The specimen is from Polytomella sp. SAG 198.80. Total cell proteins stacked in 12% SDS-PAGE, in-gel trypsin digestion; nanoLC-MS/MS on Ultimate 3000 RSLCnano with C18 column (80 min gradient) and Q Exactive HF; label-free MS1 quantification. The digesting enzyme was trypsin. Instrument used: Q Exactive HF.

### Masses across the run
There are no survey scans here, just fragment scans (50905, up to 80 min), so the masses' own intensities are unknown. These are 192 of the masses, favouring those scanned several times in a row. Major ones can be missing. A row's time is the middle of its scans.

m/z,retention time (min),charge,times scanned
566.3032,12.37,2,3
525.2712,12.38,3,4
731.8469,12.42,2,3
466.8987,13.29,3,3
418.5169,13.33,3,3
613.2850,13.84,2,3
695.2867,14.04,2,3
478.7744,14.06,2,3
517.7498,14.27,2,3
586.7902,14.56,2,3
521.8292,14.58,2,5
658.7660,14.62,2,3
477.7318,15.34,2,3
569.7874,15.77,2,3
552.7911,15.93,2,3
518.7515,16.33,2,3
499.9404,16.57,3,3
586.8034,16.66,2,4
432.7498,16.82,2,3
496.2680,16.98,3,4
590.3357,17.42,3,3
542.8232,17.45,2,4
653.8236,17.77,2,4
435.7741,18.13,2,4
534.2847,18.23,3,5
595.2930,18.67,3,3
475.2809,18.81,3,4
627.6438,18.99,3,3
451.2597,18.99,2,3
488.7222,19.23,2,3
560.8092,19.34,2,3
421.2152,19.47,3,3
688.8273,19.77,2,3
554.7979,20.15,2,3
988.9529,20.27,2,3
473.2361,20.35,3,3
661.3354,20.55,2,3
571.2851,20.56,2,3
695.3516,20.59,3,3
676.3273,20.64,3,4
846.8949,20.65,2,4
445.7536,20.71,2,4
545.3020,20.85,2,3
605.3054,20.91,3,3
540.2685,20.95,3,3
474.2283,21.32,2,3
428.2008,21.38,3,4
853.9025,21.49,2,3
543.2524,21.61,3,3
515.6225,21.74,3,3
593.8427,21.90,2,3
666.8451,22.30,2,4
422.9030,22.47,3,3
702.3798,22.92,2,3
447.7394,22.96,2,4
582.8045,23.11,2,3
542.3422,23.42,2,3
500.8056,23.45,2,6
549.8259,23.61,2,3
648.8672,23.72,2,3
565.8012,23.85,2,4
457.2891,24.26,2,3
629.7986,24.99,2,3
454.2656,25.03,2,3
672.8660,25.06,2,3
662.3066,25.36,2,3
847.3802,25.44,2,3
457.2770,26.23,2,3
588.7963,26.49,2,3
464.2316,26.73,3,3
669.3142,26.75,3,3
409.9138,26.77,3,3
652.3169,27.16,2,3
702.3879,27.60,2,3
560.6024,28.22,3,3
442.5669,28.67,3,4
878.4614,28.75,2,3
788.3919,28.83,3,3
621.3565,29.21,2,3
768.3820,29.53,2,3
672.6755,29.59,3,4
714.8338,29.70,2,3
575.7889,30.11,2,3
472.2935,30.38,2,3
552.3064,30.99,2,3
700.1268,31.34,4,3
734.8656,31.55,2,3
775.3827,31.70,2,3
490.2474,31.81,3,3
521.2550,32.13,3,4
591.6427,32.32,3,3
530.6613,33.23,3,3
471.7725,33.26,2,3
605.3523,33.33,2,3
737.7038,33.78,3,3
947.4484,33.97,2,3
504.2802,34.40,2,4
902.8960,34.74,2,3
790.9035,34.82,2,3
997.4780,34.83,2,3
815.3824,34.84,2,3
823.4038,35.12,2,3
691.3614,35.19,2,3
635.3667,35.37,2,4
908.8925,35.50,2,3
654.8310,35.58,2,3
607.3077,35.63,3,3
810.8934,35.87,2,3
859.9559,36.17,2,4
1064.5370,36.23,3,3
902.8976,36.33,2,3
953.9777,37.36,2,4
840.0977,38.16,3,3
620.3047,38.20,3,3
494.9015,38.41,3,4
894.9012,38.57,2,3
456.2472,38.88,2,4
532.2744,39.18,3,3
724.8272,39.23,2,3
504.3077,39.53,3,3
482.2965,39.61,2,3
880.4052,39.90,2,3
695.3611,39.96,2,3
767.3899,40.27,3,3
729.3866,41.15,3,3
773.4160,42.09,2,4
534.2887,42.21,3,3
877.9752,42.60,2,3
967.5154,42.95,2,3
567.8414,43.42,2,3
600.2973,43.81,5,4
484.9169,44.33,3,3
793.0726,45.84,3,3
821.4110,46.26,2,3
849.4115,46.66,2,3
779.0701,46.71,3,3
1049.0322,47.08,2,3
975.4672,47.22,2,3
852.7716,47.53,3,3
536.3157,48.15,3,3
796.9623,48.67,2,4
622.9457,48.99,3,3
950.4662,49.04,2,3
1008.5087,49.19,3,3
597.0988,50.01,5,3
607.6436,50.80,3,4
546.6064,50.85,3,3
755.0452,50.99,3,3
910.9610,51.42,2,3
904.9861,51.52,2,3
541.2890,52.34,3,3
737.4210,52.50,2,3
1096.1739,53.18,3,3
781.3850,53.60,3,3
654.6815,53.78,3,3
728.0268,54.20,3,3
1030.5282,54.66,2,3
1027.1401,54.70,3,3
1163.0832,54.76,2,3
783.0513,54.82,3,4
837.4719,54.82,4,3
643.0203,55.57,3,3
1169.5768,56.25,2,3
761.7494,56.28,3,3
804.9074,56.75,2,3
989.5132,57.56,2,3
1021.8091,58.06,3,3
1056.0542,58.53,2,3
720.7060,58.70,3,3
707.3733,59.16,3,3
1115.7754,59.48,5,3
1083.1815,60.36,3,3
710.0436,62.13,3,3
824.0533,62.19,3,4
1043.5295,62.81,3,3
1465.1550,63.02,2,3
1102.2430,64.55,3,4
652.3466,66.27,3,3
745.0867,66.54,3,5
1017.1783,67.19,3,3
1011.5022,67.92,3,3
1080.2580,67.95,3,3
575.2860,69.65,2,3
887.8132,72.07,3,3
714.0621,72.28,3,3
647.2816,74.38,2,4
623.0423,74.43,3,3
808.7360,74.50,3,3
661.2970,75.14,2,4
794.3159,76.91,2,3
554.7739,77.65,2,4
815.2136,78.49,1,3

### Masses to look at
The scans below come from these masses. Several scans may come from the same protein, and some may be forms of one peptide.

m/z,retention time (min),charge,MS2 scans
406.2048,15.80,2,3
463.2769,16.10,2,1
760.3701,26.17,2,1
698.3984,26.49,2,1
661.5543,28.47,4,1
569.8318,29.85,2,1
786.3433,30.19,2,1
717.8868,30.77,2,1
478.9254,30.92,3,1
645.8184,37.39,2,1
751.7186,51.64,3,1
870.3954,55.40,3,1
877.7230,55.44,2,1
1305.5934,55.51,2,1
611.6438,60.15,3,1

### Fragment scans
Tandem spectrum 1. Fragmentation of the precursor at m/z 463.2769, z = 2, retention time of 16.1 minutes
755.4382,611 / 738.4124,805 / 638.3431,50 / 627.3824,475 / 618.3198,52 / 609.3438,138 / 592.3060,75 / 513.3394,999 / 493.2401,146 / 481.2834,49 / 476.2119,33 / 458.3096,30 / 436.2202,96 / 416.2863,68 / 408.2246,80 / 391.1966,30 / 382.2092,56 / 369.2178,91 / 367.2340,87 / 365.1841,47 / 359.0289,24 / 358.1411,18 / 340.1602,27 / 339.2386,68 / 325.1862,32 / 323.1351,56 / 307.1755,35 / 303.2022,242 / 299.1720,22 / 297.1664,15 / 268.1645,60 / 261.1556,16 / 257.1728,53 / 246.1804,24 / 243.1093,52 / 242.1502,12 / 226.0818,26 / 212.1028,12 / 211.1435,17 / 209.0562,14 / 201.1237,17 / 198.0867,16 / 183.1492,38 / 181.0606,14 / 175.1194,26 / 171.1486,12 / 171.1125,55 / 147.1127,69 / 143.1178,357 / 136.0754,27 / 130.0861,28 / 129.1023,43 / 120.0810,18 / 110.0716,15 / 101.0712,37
Putative IDs:
- GIQNPIGVK (99%)
Interpreted peaks: 147.1127 y1; 246.1804 y2; 303.2022 y3; 416.2863 y4; 513.3394 y5; 257.1728 y5(2+); 627.3824 y6; 755.4382 y7; 171.1125 b2; 299.1720 b3; 129.1023 y1-H2O; 130.0861 y1-NH3; 738.4124 y7-NH3; 493.2401 b5-NH3; 143.1178 a2; 183.1492 int. PI-CO; 211.1435 int. PI; 212.1028 int. NP; 242.1502 int. IQ; 243.1093 int. QN; 268.1645 int. PIG; 325.1862 int. NPI; 340.1602 int. QNP; 367.2340 int. PIGV; 382.2092 int. NPIG; 101.0712 imm. Q

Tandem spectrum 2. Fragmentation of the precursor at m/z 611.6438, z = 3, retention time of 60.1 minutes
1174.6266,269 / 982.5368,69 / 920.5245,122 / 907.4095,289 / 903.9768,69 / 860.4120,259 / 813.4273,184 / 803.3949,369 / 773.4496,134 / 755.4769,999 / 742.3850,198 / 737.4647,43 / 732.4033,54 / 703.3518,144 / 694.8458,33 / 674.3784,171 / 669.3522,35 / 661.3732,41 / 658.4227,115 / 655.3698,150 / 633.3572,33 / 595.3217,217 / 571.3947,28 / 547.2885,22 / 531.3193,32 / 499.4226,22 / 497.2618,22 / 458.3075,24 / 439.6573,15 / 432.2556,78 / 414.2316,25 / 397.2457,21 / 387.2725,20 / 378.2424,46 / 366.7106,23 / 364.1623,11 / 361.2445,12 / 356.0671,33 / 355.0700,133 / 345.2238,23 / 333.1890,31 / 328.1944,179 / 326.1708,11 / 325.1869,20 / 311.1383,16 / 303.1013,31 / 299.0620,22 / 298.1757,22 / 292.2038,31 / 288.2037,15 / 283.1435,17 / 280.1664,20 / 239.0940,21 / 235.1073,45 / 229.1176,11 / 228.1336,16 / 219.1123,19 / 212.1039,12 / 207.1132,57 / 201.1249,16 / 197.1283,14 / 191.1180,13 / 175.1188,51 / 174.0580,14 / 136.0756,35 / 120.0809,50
Putative IDs:
- LNAEQSLEIAFYVASR and a sodium ion in place of a proton (+21.982 Da), position not fixed by the fragments (90%)
Interpreted peaks: 175.1188 y1; 333.1890 y3; 432.2556 y4; 595.3217 y5; 742.3850 y6; 813.4273 y7; 703.3518 y12(2+); 803.3949 y14(2+); 860.4120 y15(2+); 228.1336 b2; 907.4095 b8; 694.8458 y12-NH3(2+); 120.0809 imm. F; 136.0756 imm. Y

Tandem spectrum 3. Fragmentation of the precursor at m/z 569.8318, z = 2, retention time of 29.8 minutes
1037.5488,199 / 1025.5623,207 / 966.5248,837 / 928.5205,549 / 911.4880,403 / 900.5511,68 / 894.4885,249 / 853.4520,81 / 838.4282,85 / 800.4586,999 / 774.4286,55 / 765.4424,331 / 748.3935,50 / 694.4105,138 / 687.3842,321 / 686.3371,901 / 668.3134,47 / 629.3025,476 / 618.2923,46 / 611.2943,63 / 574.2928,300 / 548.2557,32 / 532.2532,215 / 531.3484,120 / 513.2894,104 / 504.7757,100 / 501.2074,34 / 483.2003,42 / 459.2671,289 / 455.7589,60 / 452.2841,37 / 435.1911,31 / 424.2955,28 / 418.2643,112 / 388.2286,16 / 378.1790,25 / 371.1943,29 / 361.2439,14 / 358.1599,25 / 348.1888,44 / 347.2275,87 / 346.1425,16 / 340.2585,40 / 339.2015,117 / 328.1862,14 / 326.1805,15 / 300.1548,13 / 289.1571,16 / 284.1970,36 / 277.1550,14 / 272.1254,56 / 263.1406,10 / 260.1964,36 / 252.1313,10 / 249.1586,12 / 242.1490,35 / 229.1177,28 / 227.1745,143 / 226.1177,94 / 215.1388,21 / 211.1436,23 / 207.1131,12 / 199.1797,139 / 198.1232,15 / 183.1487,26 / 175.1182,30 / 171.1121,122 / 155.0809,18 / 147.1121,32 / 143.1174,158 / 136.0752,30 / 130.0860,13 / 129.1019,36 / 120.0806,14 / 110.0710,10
Putative IDs:
- LPQLIDAVNR (99%)
Interpreted peaks: 175.1182 y1; 289.1571 y2; 388.2286 y3; 459.2671 y4; 574.2928 y5; 800.4586 y7; 928.5205 y8; 1025.5623 y9; 513.2894 y9(2+); 211.1436 b2; 339.2015 b3; 452.2841 b4; 911.4880 y8-NH3; 455.7589 y8-H2O(2+); 504.7757 y9-NH3(2+); 183.1487 a2; 300.1548 int. IDA

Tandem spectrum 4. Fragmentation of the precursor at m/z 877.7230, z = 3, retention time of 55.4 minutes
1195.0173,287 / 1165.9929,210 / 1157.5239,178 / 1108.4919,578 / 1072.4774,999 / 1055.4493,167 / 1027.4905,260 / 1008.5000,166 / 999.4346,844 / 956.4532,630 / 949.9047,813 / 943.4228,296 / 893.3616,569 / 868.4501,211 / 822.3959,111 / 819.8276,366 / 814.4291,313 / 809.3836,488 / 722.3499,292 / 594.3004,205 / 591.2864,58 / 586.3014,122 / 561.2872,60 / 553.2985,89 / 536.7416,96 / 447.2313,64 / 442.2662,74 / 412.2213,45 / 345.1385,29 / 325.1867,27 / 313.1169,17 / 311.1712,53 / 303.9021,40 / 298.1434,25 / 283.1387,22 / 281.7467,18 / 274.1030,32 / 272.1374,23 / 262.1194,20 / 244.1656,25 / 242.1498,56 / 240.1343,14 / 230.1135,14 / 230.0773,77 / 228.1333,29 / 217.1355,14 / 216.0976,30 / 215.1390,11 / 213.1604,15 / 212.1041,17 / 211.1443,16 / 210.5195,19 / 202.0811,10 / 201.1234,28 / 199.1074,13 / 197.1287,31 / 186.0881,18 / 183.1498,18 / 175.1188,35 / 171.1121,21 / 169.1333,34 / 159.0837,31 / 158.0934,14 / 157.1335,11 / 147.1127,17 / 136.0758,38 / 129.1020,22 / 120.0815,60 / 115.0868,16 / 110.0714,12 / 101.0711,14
Putative IDs:
- AATGDAFVLFGGDC[Carbamidomethyl]AEAFSQFSANR plus a sodium ion in place of a proton (+21.982 Da), site not determined (90%)
Interpreted peaks: 175.1188 y1; 447.2313 y4; 594.3004 y5; 722.3499 y6; 809.3836 y7; 956.4532 y8; 1027.4905 y9; 819.8276 y15(2+); 893.3616 y16(2+); 949.9047 y17(2+); 999.4346 y18(2+); 1108.4919 y20(2+); 1165.9929 y21(2+); 158.0934 y1-NH3; 272.1374 y2-NH3; 283.1387 b4-H2O; 115.0868 a2; 186.0881 int. AN; 213.1604 int. VL; 216.0976 int. SQ; 230.1135 int. ATG; 262.1194 int. FGG; 274.1030 int. TGD; 345.1385 int. ATGD; 101.0711 imm. Q; 120.0815 imm. F

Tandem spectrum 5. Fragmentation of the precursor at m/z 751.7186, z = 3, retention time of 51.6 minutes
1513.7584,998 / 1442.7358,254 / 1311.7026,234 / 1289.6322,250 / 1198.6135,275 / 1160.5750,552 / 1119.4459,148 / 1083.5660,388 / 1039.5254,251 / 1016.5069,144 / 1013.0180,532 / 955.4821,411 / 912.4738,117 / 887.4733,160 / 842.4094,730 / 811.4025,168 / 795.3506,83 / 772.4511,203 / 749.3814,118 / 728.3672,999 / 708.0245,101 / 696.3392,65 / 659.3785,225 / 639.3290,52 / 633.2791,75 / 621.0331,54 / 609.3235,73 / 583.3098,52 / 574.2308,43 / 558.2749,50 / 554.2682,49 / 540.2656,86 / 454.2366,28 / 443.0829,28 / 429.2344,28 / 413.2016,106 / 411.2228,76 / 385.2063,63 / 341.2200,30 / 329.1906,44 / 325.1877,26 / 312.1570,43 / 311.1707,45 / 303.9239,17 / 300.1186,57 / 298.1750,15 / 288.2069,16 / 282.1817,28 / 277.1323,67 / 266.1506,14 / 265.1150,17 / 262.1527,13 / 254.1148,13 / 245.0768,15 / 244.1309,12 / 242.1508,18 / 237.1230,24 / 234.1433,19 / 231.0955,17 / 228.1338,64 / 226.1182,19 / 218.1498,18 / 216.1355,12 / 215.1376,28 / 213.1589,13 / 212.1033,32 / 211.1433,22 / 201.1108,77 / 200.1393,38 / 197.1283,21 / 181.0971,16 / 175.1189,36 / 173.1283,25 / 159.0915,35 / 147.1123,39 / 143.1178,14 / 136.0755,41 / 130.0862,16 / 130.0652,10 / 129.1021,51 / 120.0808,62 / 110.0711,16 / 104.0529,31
Putative IDs:
- MPPSDLVAMIDKLNPSNTPGR (99%)
Interpreted peaks: 175.1189 y1; 329.1906 y3; 728.3672 y7; 842.4094 y8; 955.4821 y9; 1198.6135 y11; 1311.7026 y12; 1442.7358 y13; 1513.7584 y14; 1013.0180 y19(2+); 811.4025 b8; 413.2016 y8-NH3(2+); 912.4738 y17-NH3(2+); 200.1393 int. LN-CO; 212.1033 int. NP; 213.1589 int. LV; 228.1338 int. LN; 300.1186 int. PSD; 325.1877 int. LNP; 583.3098 int. PSDLVA; 609.3235 int. PPSDLV; 104.0529 imm. M

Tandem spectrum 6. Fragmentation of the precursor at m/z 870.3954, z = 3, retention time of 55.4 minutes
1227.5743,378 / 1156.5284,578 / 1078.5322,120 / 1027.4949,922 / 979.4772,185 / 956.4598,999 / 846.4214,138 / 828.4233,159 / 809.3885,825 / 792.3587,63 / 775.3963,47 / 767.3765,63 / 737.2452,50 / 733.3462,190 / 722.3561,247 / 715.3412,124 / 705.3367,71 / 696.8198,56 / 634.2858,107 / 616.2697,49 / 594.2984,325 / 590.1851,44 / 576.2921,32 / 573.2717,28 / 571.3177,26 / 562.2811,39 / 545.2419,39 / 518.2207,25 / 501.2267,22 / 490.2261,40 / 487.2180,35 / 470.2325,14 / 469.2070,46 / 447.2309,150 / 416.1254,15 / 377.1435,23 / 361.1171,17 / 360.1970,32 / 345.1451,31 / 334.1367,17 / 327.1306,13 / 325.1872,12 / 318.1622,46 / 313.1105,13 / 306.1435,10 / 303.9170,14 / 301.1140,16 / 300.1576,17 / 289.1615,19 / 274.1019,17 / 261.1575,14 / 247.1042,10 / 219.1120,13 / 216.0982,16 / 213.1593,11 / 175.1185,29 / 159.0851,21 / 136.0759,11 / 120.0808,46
Relative to scan 4, this peptide measures about 21.98 Da lighter. Shared peaks include that scan's y1, y4, y5, y6, y7, y8 and y9.
Putative IDs:
- AATGDAFVLFGGDC[Carbamidomethyl]AEAFSQFSANR (99%)
Interpreted peaks: 175.1185 y1; 289.1615 y2; 360.1970 y3; 447.2309 y4; 594.2984 y5; 722.3561 y6; 809.3885 y7; 956.4598 y8; 1027.4949 y9; 1156.5284 y10; 1227.5743 y11; 487.2180 b6; 634.2858 b7; 733.3462 b8; 576.2921 y5-H2O; 705.3367 y6-NH3; 792.3587 y7-NH3; 469.2070 b6-H2O; 616.2697 b7-H2O; 715.3412 b8-H2O; 828.4233 b9-H2O; 213.1593 int. VL; 216.0982 int. SQ; 219.1120 int. AF; 261.1575 int. LF; 274.1019 int. TGD; 306.1435 int. AFS; 334.1367 int. DAF; 361.1171 int. C[Carbamidomethyl]AE; 377.1435 int. FGGD; 120.0808 imm. F

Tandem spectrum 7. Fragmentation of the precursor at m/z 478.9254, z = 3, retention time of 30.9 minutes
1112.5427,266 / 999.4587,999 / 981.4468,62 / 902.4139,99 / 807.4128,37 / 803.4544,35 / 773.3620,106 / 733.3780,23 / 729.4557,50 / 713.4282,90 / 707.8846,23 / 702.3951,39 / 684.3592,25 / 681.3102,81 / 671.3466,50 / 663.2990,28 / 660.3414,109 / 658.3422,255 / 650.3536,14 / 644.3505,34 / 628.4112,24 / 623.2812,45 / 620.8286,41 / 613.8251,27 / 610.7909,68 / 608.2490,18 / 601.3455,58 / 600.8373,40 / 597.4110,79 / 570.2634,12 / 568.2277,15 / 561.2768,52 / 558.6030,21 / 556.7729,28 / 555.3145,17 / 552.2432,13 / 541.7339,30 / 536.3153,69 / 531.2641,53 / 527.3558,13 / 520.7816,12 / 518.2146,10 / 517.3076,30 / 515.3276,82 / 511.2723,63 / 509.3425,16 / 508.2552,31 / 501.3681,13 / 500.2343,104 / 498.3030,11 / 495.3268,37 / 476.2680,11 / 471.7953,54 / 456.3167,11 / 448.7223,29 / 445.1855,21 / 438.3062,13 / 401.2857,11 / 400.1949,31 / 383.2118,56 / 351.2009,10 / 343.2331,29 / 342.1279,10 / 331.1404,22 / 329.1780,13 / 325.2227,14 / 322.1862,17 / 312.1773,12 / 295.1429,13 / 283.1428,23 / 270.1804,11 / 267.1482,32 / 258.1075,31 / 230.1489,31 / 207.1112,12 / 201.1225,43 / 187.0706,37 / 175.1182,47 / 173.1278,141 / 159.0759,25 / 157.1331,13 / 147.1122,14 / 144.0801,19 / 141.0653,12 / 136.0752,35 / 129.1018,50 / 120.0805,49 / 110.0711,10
Putative IDs:
- AYNQSAATLNLLR (90%)
Interpreted peaks: 175.1182 y1; 401.2857 y3; 515.3276 y4; 628.4112 y5; 729.4557 y6; 600.8373 y11(2+); 498.3030 y4-NH3; 331.1404 b3-H2O; 207.1112 a2; 136.0752 imm. Y

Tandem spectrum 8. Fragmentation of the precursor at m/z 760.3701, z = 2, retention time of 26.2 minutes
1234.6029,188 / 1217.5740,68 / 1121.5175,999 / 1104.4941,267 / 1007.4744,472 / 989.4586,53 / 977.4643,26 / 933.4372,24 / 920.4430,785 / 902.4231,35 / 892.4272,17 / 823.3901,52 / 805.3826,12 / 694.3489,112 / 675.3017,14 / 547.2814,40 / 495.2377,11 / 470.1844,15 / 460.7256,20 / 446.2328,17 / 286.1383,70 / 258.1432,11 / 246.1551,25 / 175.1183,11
Putative IDs:
- GDIINSPEFTAEAR (99%)
Interpreted peaks: 175.1183 y1; 246.1551 y2; 446.2328 y4; 547.2814 y5; 694.3489 y6; 823.3901 y7; 920.4430 y8; 460.7256 y8(2+); 1007.4744 y9; 1121.5175 y10; 1234.6029 y11; 286.1383 b3; 805.3826 y7-H2O; 989.4586 y9-H2O; 495.2377 y9-H2O(2+); 1104.4941 y10-NH3; 1217.5740 y11-NH3; 258.1432 a3

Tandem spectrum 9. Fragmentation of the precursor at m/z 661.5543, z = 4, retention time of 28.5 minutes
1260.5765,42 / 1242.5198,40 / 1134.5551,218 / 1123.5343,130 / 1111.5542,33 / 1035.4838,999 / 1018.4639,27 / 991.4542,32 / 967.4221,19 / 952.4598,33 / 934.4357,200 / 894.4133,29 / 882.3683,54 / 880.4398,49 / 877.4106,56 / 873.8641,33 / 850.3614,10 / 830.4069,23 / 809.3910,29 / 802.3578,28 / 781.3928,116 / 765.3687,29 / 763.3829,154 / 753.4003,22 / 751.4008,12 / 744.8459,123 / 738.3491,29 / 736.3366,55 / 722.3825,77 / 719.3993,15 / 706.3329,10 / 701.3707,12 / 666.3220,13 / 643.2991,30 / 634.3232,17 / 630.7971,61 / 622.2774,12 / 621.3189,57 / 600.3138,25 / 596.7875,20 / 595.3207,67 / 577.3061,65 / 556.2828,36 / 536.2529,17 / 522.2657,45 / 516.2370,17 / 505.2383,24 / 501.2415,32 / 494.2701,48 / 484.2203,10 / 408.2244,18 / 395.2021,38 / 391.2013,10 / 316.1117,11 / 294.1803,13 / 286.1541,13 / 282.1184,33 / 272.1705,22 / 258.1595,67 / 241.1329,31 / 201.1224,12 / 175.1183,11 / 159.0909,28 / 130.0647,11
Putative IDs:
- SGHIVTWVC[Carbamidomethyl]DPMHGNTETVNNFK (99%)
Interpreted peaks: 294.1803 y2; 408.2244 y3; 522.2657 y4; 722.3825 y6; 952.4598 y8; 1123.5343 y10; 630.7971 y11(2+); 744.8459 y13(2+); 802.3578 y14(2+); 882.3683 y15(2+); 282.1184 b3; 395.2021 b4; 494.2701 b5; 595.3207 b6; 781.3928 b7; 391.2013 b7(2+); 505.2383 y4-NH3; 736.3366 y13-NH3(2+); 873.8641 y15-NH3(2+); 577.3061 b6-H2O; 763.3829 b7-H2O; 753.4003 a7; 159.0909 imm. W
Apparently also in the isolation window: WVTGNYVYYR [z=2] - 175.1183 y1; 286.1541 b2; 501.2415 y3; 600.3138 y4; 877.4106 y6; 934.4357 y7; 1035.4838 y8; 1134.5551 y9

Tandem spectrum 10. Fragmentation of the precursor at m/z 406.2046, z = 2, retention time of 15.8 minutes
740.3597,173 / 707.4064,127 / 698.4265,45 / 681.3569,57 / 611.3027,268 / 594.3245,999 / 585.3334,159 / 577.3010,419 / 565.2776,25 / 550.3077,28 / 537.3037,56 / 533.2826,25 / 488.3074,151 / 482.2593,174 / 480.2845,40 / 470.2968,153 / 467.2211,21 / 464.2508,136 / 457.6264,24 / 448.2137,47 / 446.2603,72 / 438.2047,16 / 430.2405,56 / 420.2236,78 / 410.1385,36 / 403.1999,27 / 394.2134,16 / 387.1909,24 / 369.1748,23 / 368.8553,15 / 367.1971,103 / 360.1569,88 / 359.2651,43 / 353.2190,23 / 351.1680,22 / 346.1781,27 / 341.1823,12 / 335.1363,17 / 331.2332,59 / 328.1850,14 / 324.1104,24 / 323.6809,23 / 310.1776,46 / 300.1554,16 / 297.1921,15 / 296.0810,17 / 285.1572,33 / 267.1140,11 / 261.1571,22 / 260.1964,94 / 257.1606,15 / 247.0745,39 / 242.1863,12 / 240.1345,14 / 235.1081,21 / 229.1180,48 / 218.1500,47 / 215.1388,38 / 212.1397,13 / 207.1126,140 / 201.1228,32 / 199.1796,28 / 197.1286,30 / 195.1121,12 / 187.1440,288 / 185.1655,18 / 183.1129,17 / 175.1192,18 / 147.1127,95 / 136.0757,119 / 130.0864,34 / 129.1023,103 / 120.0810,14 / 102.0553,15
Putative IDs:
- AYMDLAK (99%)
Interpreted peaks: 147.1127 y1; 218.1500 y2; 331.2332 y3; 446.2603 y4; 577.3010 y5; 740.3597 y6; 235.1081 b2; 129.1023 y1-H2O; 130.0864 y1-NH3; 201.1228 y2-NH3; 207.1126 a2; 300.1554 int. DLA; 360.1569 int. MDL; 410.1385 int. YMD; 136.0757 imm. Y
Apparently also in the isolation window: TLGGLGYK [z=2] - 215.1388 b2; 310.1776 y2; 367.1971 y3; 480.2845 y4; 537.3037 y5; 594.3245 y6; 707.4064 y7

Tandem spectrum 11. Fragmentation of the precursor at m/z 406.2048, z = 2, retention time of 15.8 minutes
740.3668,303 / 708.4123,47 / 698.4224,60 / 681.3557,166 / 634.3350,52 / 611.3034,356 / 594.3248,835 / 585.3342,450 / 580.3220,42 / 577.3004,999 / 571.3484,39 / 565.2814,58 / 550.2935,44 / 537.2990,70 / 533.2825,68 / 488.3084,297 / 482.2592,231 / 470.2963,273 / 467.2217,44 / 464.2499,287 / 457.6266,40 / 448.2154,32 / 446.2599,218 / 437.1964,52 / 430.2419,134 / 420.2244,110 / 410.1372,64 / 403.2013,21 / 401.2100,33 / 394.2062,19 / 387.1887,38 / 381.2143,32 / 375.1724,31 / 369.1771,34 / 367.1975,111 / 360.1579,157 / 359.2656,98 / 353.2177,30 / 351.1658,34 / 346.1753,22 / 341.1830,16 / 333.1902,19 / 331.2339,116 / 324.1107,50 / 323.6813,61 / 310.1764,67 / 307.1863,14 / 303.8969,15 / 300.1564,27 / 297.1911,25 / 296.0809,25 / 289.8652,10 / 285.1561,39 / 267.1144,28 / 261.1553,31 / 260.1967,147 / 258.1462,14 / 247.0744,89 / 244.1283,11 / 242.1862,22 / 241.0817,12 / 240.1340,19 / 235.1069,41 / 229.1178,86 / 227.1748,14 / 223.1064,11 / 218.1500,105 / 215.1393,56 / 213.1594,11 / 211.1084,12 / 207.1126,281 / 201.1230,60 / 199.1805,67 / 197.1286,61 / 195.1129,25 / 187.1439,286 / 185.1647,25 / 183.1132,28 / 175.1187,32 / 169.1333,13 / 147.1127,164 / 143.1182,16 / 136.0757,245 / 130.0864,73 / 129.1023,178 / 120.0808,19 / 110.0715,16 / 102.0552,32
Same precursor as scan 10 and at about the same time. Shared peaks include scan 10's b2, y1, y2, y3, y4, y5 and y6.
Putative IDs:
- AYMDLAK (99%)
Interpreted peaks: 147.1127 y1; 218.1500 y2; 331.2339 y3; 446.2599 y4; 577.3004 y5; 740.3668 y6; 235.1069 b2; 129.1023 y1-H2O; 130.0864 y1-NH3; 201.1230 y2-NH3; 207.1126 a2; 300.1564 int. DLA; 360.1579 int. MDL; 410.1372 int. YMD; 136.0757 imm. Y

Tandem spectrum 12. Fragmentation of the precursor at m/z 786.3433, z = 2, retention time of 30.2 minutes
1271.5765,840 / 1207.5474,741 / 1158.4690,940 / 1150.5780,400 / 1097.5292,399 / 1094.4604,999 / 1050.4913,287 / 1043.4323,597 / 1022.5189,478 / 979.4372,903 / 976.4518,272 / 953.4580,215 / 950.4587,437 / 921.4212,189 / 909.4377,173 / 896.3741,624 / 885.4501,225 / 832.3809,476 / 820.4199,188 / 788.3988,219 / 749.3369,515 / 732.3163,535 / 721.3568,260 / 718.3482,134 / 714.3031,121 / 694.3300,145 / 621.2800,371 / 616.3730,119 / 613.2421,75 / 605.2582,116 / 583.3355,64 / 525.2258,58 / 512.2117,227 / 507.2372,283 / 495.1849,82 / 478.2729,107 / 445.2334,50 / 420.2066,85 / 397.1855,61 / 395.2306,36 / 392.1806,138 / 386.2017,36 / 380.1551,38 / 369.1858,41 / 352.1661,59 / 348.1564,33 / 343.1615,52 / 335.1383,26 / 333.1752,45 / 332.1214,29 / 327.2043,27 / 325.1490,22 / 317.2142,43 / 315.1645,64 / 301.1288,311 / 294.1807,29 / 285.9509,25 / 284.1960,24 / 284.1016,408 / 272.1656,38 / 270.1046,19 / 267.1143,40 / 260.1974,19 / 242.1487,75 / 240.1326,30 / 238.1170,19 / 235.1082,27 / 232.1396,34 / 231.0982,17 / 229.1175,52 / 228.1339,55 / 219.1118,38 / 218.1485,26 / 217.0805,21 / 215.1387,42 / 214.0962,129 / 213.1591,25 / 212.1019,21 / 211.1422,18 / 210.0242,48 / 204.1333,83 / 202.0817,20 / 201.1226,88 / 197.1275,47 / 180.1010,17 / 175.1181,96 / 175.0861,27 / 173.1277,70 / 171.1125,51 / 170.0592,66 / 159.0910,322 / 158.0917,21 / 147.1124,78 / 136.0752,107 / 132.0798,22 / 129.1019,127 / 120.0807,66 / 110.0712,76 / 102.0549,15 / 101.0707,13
Putative IDs:
- WNLDFM[Oxidation]QNSSEGK (99%)
Interpreted peaks: 147.1124 y1; 204.1333 y2; 333.1752 y3; 420.2066 y4; 507.2372 y5; 621.2800 y6; 749.3369 y7; 896.3741 y8; 1043.4323 y9; 1158.4690 y10; 301.1288 b2; 129.1019 y1-H2O; 315.1645 y3-H2O; 732.3163 y7-NH3; 832.3809 y8-CH4SO; 979.4372 y9-CH4SO; 1207.5474 y11-CH4SO; 284.1016 b2-NH3; 397.1855 b3-NH3; 512.2117 b4-NH3; 343.1615 int. NLD; 101.0707 imm. Q; 102.0549 imm. E; 120.0807 imm. F; 159.0910 imm. W

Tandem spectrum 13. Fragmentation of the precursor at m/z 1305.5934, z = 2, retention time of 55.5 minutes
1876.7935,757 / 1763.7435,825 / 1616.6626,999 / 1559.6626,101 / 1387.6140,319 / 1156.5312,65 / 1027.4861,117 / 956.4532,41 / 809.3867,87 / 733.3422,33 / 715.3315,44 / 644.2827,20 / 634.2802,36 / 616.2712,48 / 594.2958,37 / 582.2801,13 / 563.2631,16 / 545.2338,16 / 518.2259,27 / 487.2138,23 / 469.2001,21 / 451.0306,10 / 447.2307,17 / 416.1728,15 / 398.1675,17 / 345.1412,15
Putative IDs:
- AATGDAFVLFGGDC[Carbamidomethyl]AEAFSQFSANR via the M+1 peak (99%)
Interpreted peaks: 447.2307 y4; 594.2958 y5; 809.3867 y7; 956.4532 y8; 1027.4861 y9; 1156.5312 y10; 1387.6140 y12; 1559.6626 y14; 1616.6626 y15; 1763.7435 y16; 1876.7935 y17; 416.1728 b5; 487.2138 b6; 634.2802 b7; 733.3422 b8; 398.1675 b5-H2O; 469.2001 b6-H2O; 616.2712 b7-H2O; 715.3315 b8-H2O; 345.1412 int. ATGD

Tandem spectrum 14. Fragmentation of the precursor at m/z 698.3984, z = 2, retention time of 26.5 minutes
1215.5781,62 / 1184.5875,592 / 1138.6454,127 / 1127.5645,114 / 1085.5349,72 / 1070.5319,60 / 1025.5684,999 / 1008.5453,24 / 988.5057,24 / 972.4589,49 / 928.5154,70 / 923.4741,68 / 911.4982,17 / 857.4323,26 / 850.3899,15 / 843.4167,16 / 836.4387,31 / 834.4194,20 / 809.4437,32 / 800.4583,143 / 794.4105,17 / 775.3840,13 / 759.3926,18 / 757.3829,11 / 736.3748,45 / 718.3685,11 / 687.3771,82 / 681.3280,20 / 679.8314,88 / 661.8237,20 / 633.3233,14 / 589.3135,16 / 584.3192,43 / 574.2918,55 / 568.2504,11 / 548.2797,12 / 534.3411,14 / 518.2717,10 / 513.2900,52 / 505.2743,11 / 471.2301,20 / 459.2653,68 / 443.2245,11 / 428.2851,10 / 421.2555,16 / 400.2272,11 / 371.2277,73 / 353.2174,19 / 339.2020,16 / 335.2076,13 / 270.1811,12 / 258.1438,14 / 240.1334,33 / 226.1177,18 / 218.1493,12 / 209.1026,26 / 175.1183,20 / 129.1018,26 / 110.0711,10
Relative to scan 3, the neutral mass is about 257.13 Da heavier. The peaks in common include scan 3's y1, y4, y5, y7, y8, y9 and y9(2+).
Putative IDs:
- EKLPQLIDAVNR (99%)
Interpreted peaks: 175.1183 y1; 459.2653 y4; 574.2918 y5; 687.3771 y6; 800.4583 y7; 928.5154 y8; 1025.5684 y9; 513.2900 y9(2+); 1138.6454 y10; 258.1438 b2; 371.2277 b3; 911.4982 y8-NH3; 1008.5453 y9-NH3; 240.1334 b2-H2O; 353.2174 b3-H2O; 226.1177 int. PQ; 339.2020 int. LPQ

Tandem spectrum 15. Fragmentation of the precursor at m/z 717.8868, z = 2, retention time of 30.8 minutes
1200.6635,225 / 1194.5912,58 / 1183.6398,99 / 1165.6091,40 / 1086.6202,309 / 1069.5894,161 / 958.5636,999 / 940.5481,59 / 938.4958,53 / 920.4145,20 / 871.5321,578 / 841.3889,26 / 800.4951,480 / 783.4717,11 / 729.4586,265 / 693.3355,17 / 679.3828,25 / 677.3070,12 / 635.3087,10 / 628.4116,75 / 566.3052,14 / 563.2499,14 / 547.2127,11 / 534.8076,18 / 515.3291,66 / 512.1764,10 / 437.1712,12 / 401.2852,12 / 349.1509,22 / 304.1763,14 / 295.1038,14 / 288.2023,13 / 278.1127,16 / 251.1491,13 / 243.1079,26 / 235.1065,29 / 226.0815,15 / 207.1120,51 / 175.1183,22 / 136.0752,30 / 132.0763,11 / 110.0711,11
The same neutral mass as scan 7, at another charge and at about the same time. The peaks in common include that scan's y1, y3, y4, y5 and y6.
Putative IDs:
- AYNQSAATLNLLR (99%)
Interpreted peaks: 175.1183 y1; 288.2023 y2; 401.2852 y3; 515.3291 y4; 628.4116 y5; 729.4586 y6; 800.4951 y7; 871.5321 y8; 958.5636 y9; 1086.6202 y10; 1200.6635 y11; 235.1065 b2; 349.1509 b3; 783.4717 y7-NH3; 940.5481 y9-H2O; 1069.5894 y10-NH3; 534.8076 y10-H2O(2+); 1183.6398 y11-NH3; 547.2127 b5-NH3; 207.1120 a2; 243.1079 int. NQ; 278.1127 int. YN; 136.0752 imm. Y

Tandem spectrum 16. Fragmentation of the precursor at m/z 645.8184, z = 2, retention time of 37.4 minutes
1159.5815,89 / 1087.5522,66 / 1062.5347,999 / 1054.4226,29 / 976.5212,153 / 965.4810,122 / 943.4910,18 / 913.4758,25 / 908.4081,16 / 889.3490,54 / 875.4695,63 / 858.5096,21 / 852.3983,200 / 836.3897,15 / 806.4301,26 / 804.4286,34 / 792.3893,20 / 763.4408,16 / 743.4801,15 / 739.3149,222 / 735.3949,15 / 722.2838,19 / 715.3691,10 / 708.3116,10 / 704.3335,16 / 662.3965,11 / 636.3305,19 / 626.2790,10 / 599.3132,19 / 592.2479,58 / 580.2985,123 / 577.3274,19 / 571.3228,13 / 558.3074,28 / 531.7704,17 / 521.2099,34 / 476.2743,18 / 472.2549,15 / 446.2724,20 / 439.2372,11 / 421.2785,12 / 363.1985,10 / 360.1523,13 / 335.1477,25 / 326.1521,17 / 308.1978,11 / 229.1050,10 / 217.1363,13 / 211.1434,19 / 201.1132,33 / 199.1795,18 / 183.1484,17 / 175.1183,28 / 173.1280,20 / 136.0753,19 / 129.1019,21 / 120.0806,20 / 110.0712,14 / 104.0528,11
Putative IDs:
- MPPLIFAGEC[Carbamidomethyl]R (99%)
Interpreted peaks: 175.1183 y1; 335.1477 y2; 521.2099 y4; 592.2479 y5; 739.3149 y6; 852.3983 y7; 965.4810 y8; 1062.5347 y9; 531.7704 y9(2+); 1159.5815 y10; 580.2985 y10(2+); 326.1521 b3; 439.2372 b4; 722.2838 y6-NH3; 183.1484 int. PL-CO; 211.1434 int. PL; 308.1978 int. PPL; 421.2785 int. PPLI; 104.0528 imm. M; 120.0806 imm. F

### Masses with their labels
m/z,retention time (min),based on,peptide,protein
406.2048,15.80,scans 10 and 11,AYMDLAK,Phospho-2-dehydro-3-deoxyheptonate aldolase (A0A7S0YNX8)
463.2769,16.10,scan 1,GIQNPIGVK,Phospho-2-dehydro-3-deoxyheptonate aldolase (A0A7S0YNX8)
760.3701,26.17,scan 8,GDIINSPEFTAEAR,Phospho-2-dehydro-3-deoxyheptonate aldolase (A0A7S0YNX8)
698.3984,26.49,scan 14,EKLPQLIDAVNR,Phospho-2-dehydro-3-deoxyheptonate aldolase (A0A7S0YNX8)
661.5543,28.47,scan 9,SGHIVTWVC[Carbamidomethyl]DPMHGNTETVNNFK,Phospho-2-dehydro-3-deoxyheptonate aldolase (A0A7S0YNX8)
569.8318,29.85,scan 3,LPQLIDAVNR,Phospho-2-dehydro-3-deoxyheptonate aldolase (A0A7S0YNX8)
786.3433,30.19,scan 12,WNLDFM[Oxidation]QNSSEGK,Phospho-2-dehydro-3-deoxyheptonate aldolase (A0A7S0YNX8)
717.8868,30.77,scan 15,AYNQSAATLNLLR,Phospho-2-dehydro-3-deoxyheptonate aldolase (A0A7S0YNX8)
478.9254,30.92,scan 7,AYNQSAATLNLLR,Phospho-2-dehydro-3-deoxyheptonate aldolase (A0A7S0YNX8)
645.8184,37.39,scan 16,MPPLIFAGEC[Carbamidomethyl]R,Phospho-2-dehydro-3-deoxyheptonate aldolase (A0A7S0YNX8)
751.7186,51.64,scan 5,MPPSDLVAMIDKLNPSNTPGR,Phospho-2-dehydro-3-deoxyheptonate aldolase (A0A7S0YNX8)
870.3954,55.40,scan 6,AATGDAFVLFGGDC[Carbamidomethyl]AEAFSQFSANR,Phospho-2-dehydro-3-deoxyheptonate aldolase (A0A7S0YNX8)
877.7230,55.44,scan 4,"AATGDAFVLFGGDC[Carbamidomethyl]AEAFSQFSANR, carrying a sodium ion in place of a proton (+21.982 Da) at an undetermined site",Phospho-2-dehydro-3-deoxyheptonate aldolase (A0A7S0YNX8)
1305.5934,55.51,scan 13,AATGDAFVLFGGDC[Carbamidomethyl]AEAFSQFSANR via the M+1 peak,Phospho-2-dehydro-3-deoxyheptonate aldolase (A0A7S0YNX8)
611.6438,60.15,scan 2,LNAEQSLEIAFYVASR + a sodium ion in place of a proton (+21.982 Da) (site open),Phospho-2-dehydro-3-deoxyheptonate aldolase (A0A7S0YNX8)

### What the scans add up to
- Scans 1, 2, 3, 4, 5, 6, 7, 8, 9, 10, 11, 12, 13, 14, 15 and 16: 12 peptides of Phospho-2-dehydro-3-deoxyheptonate aldolase (PPAR00522_LOCUS17952, A0A7S0YNX8, Polytomella parva). These scans cover residues 92-102, 111-135, 189-202, 212-224, 240-259, 337-345, 350-370, 384-418 and 482-497 of its 507 residues.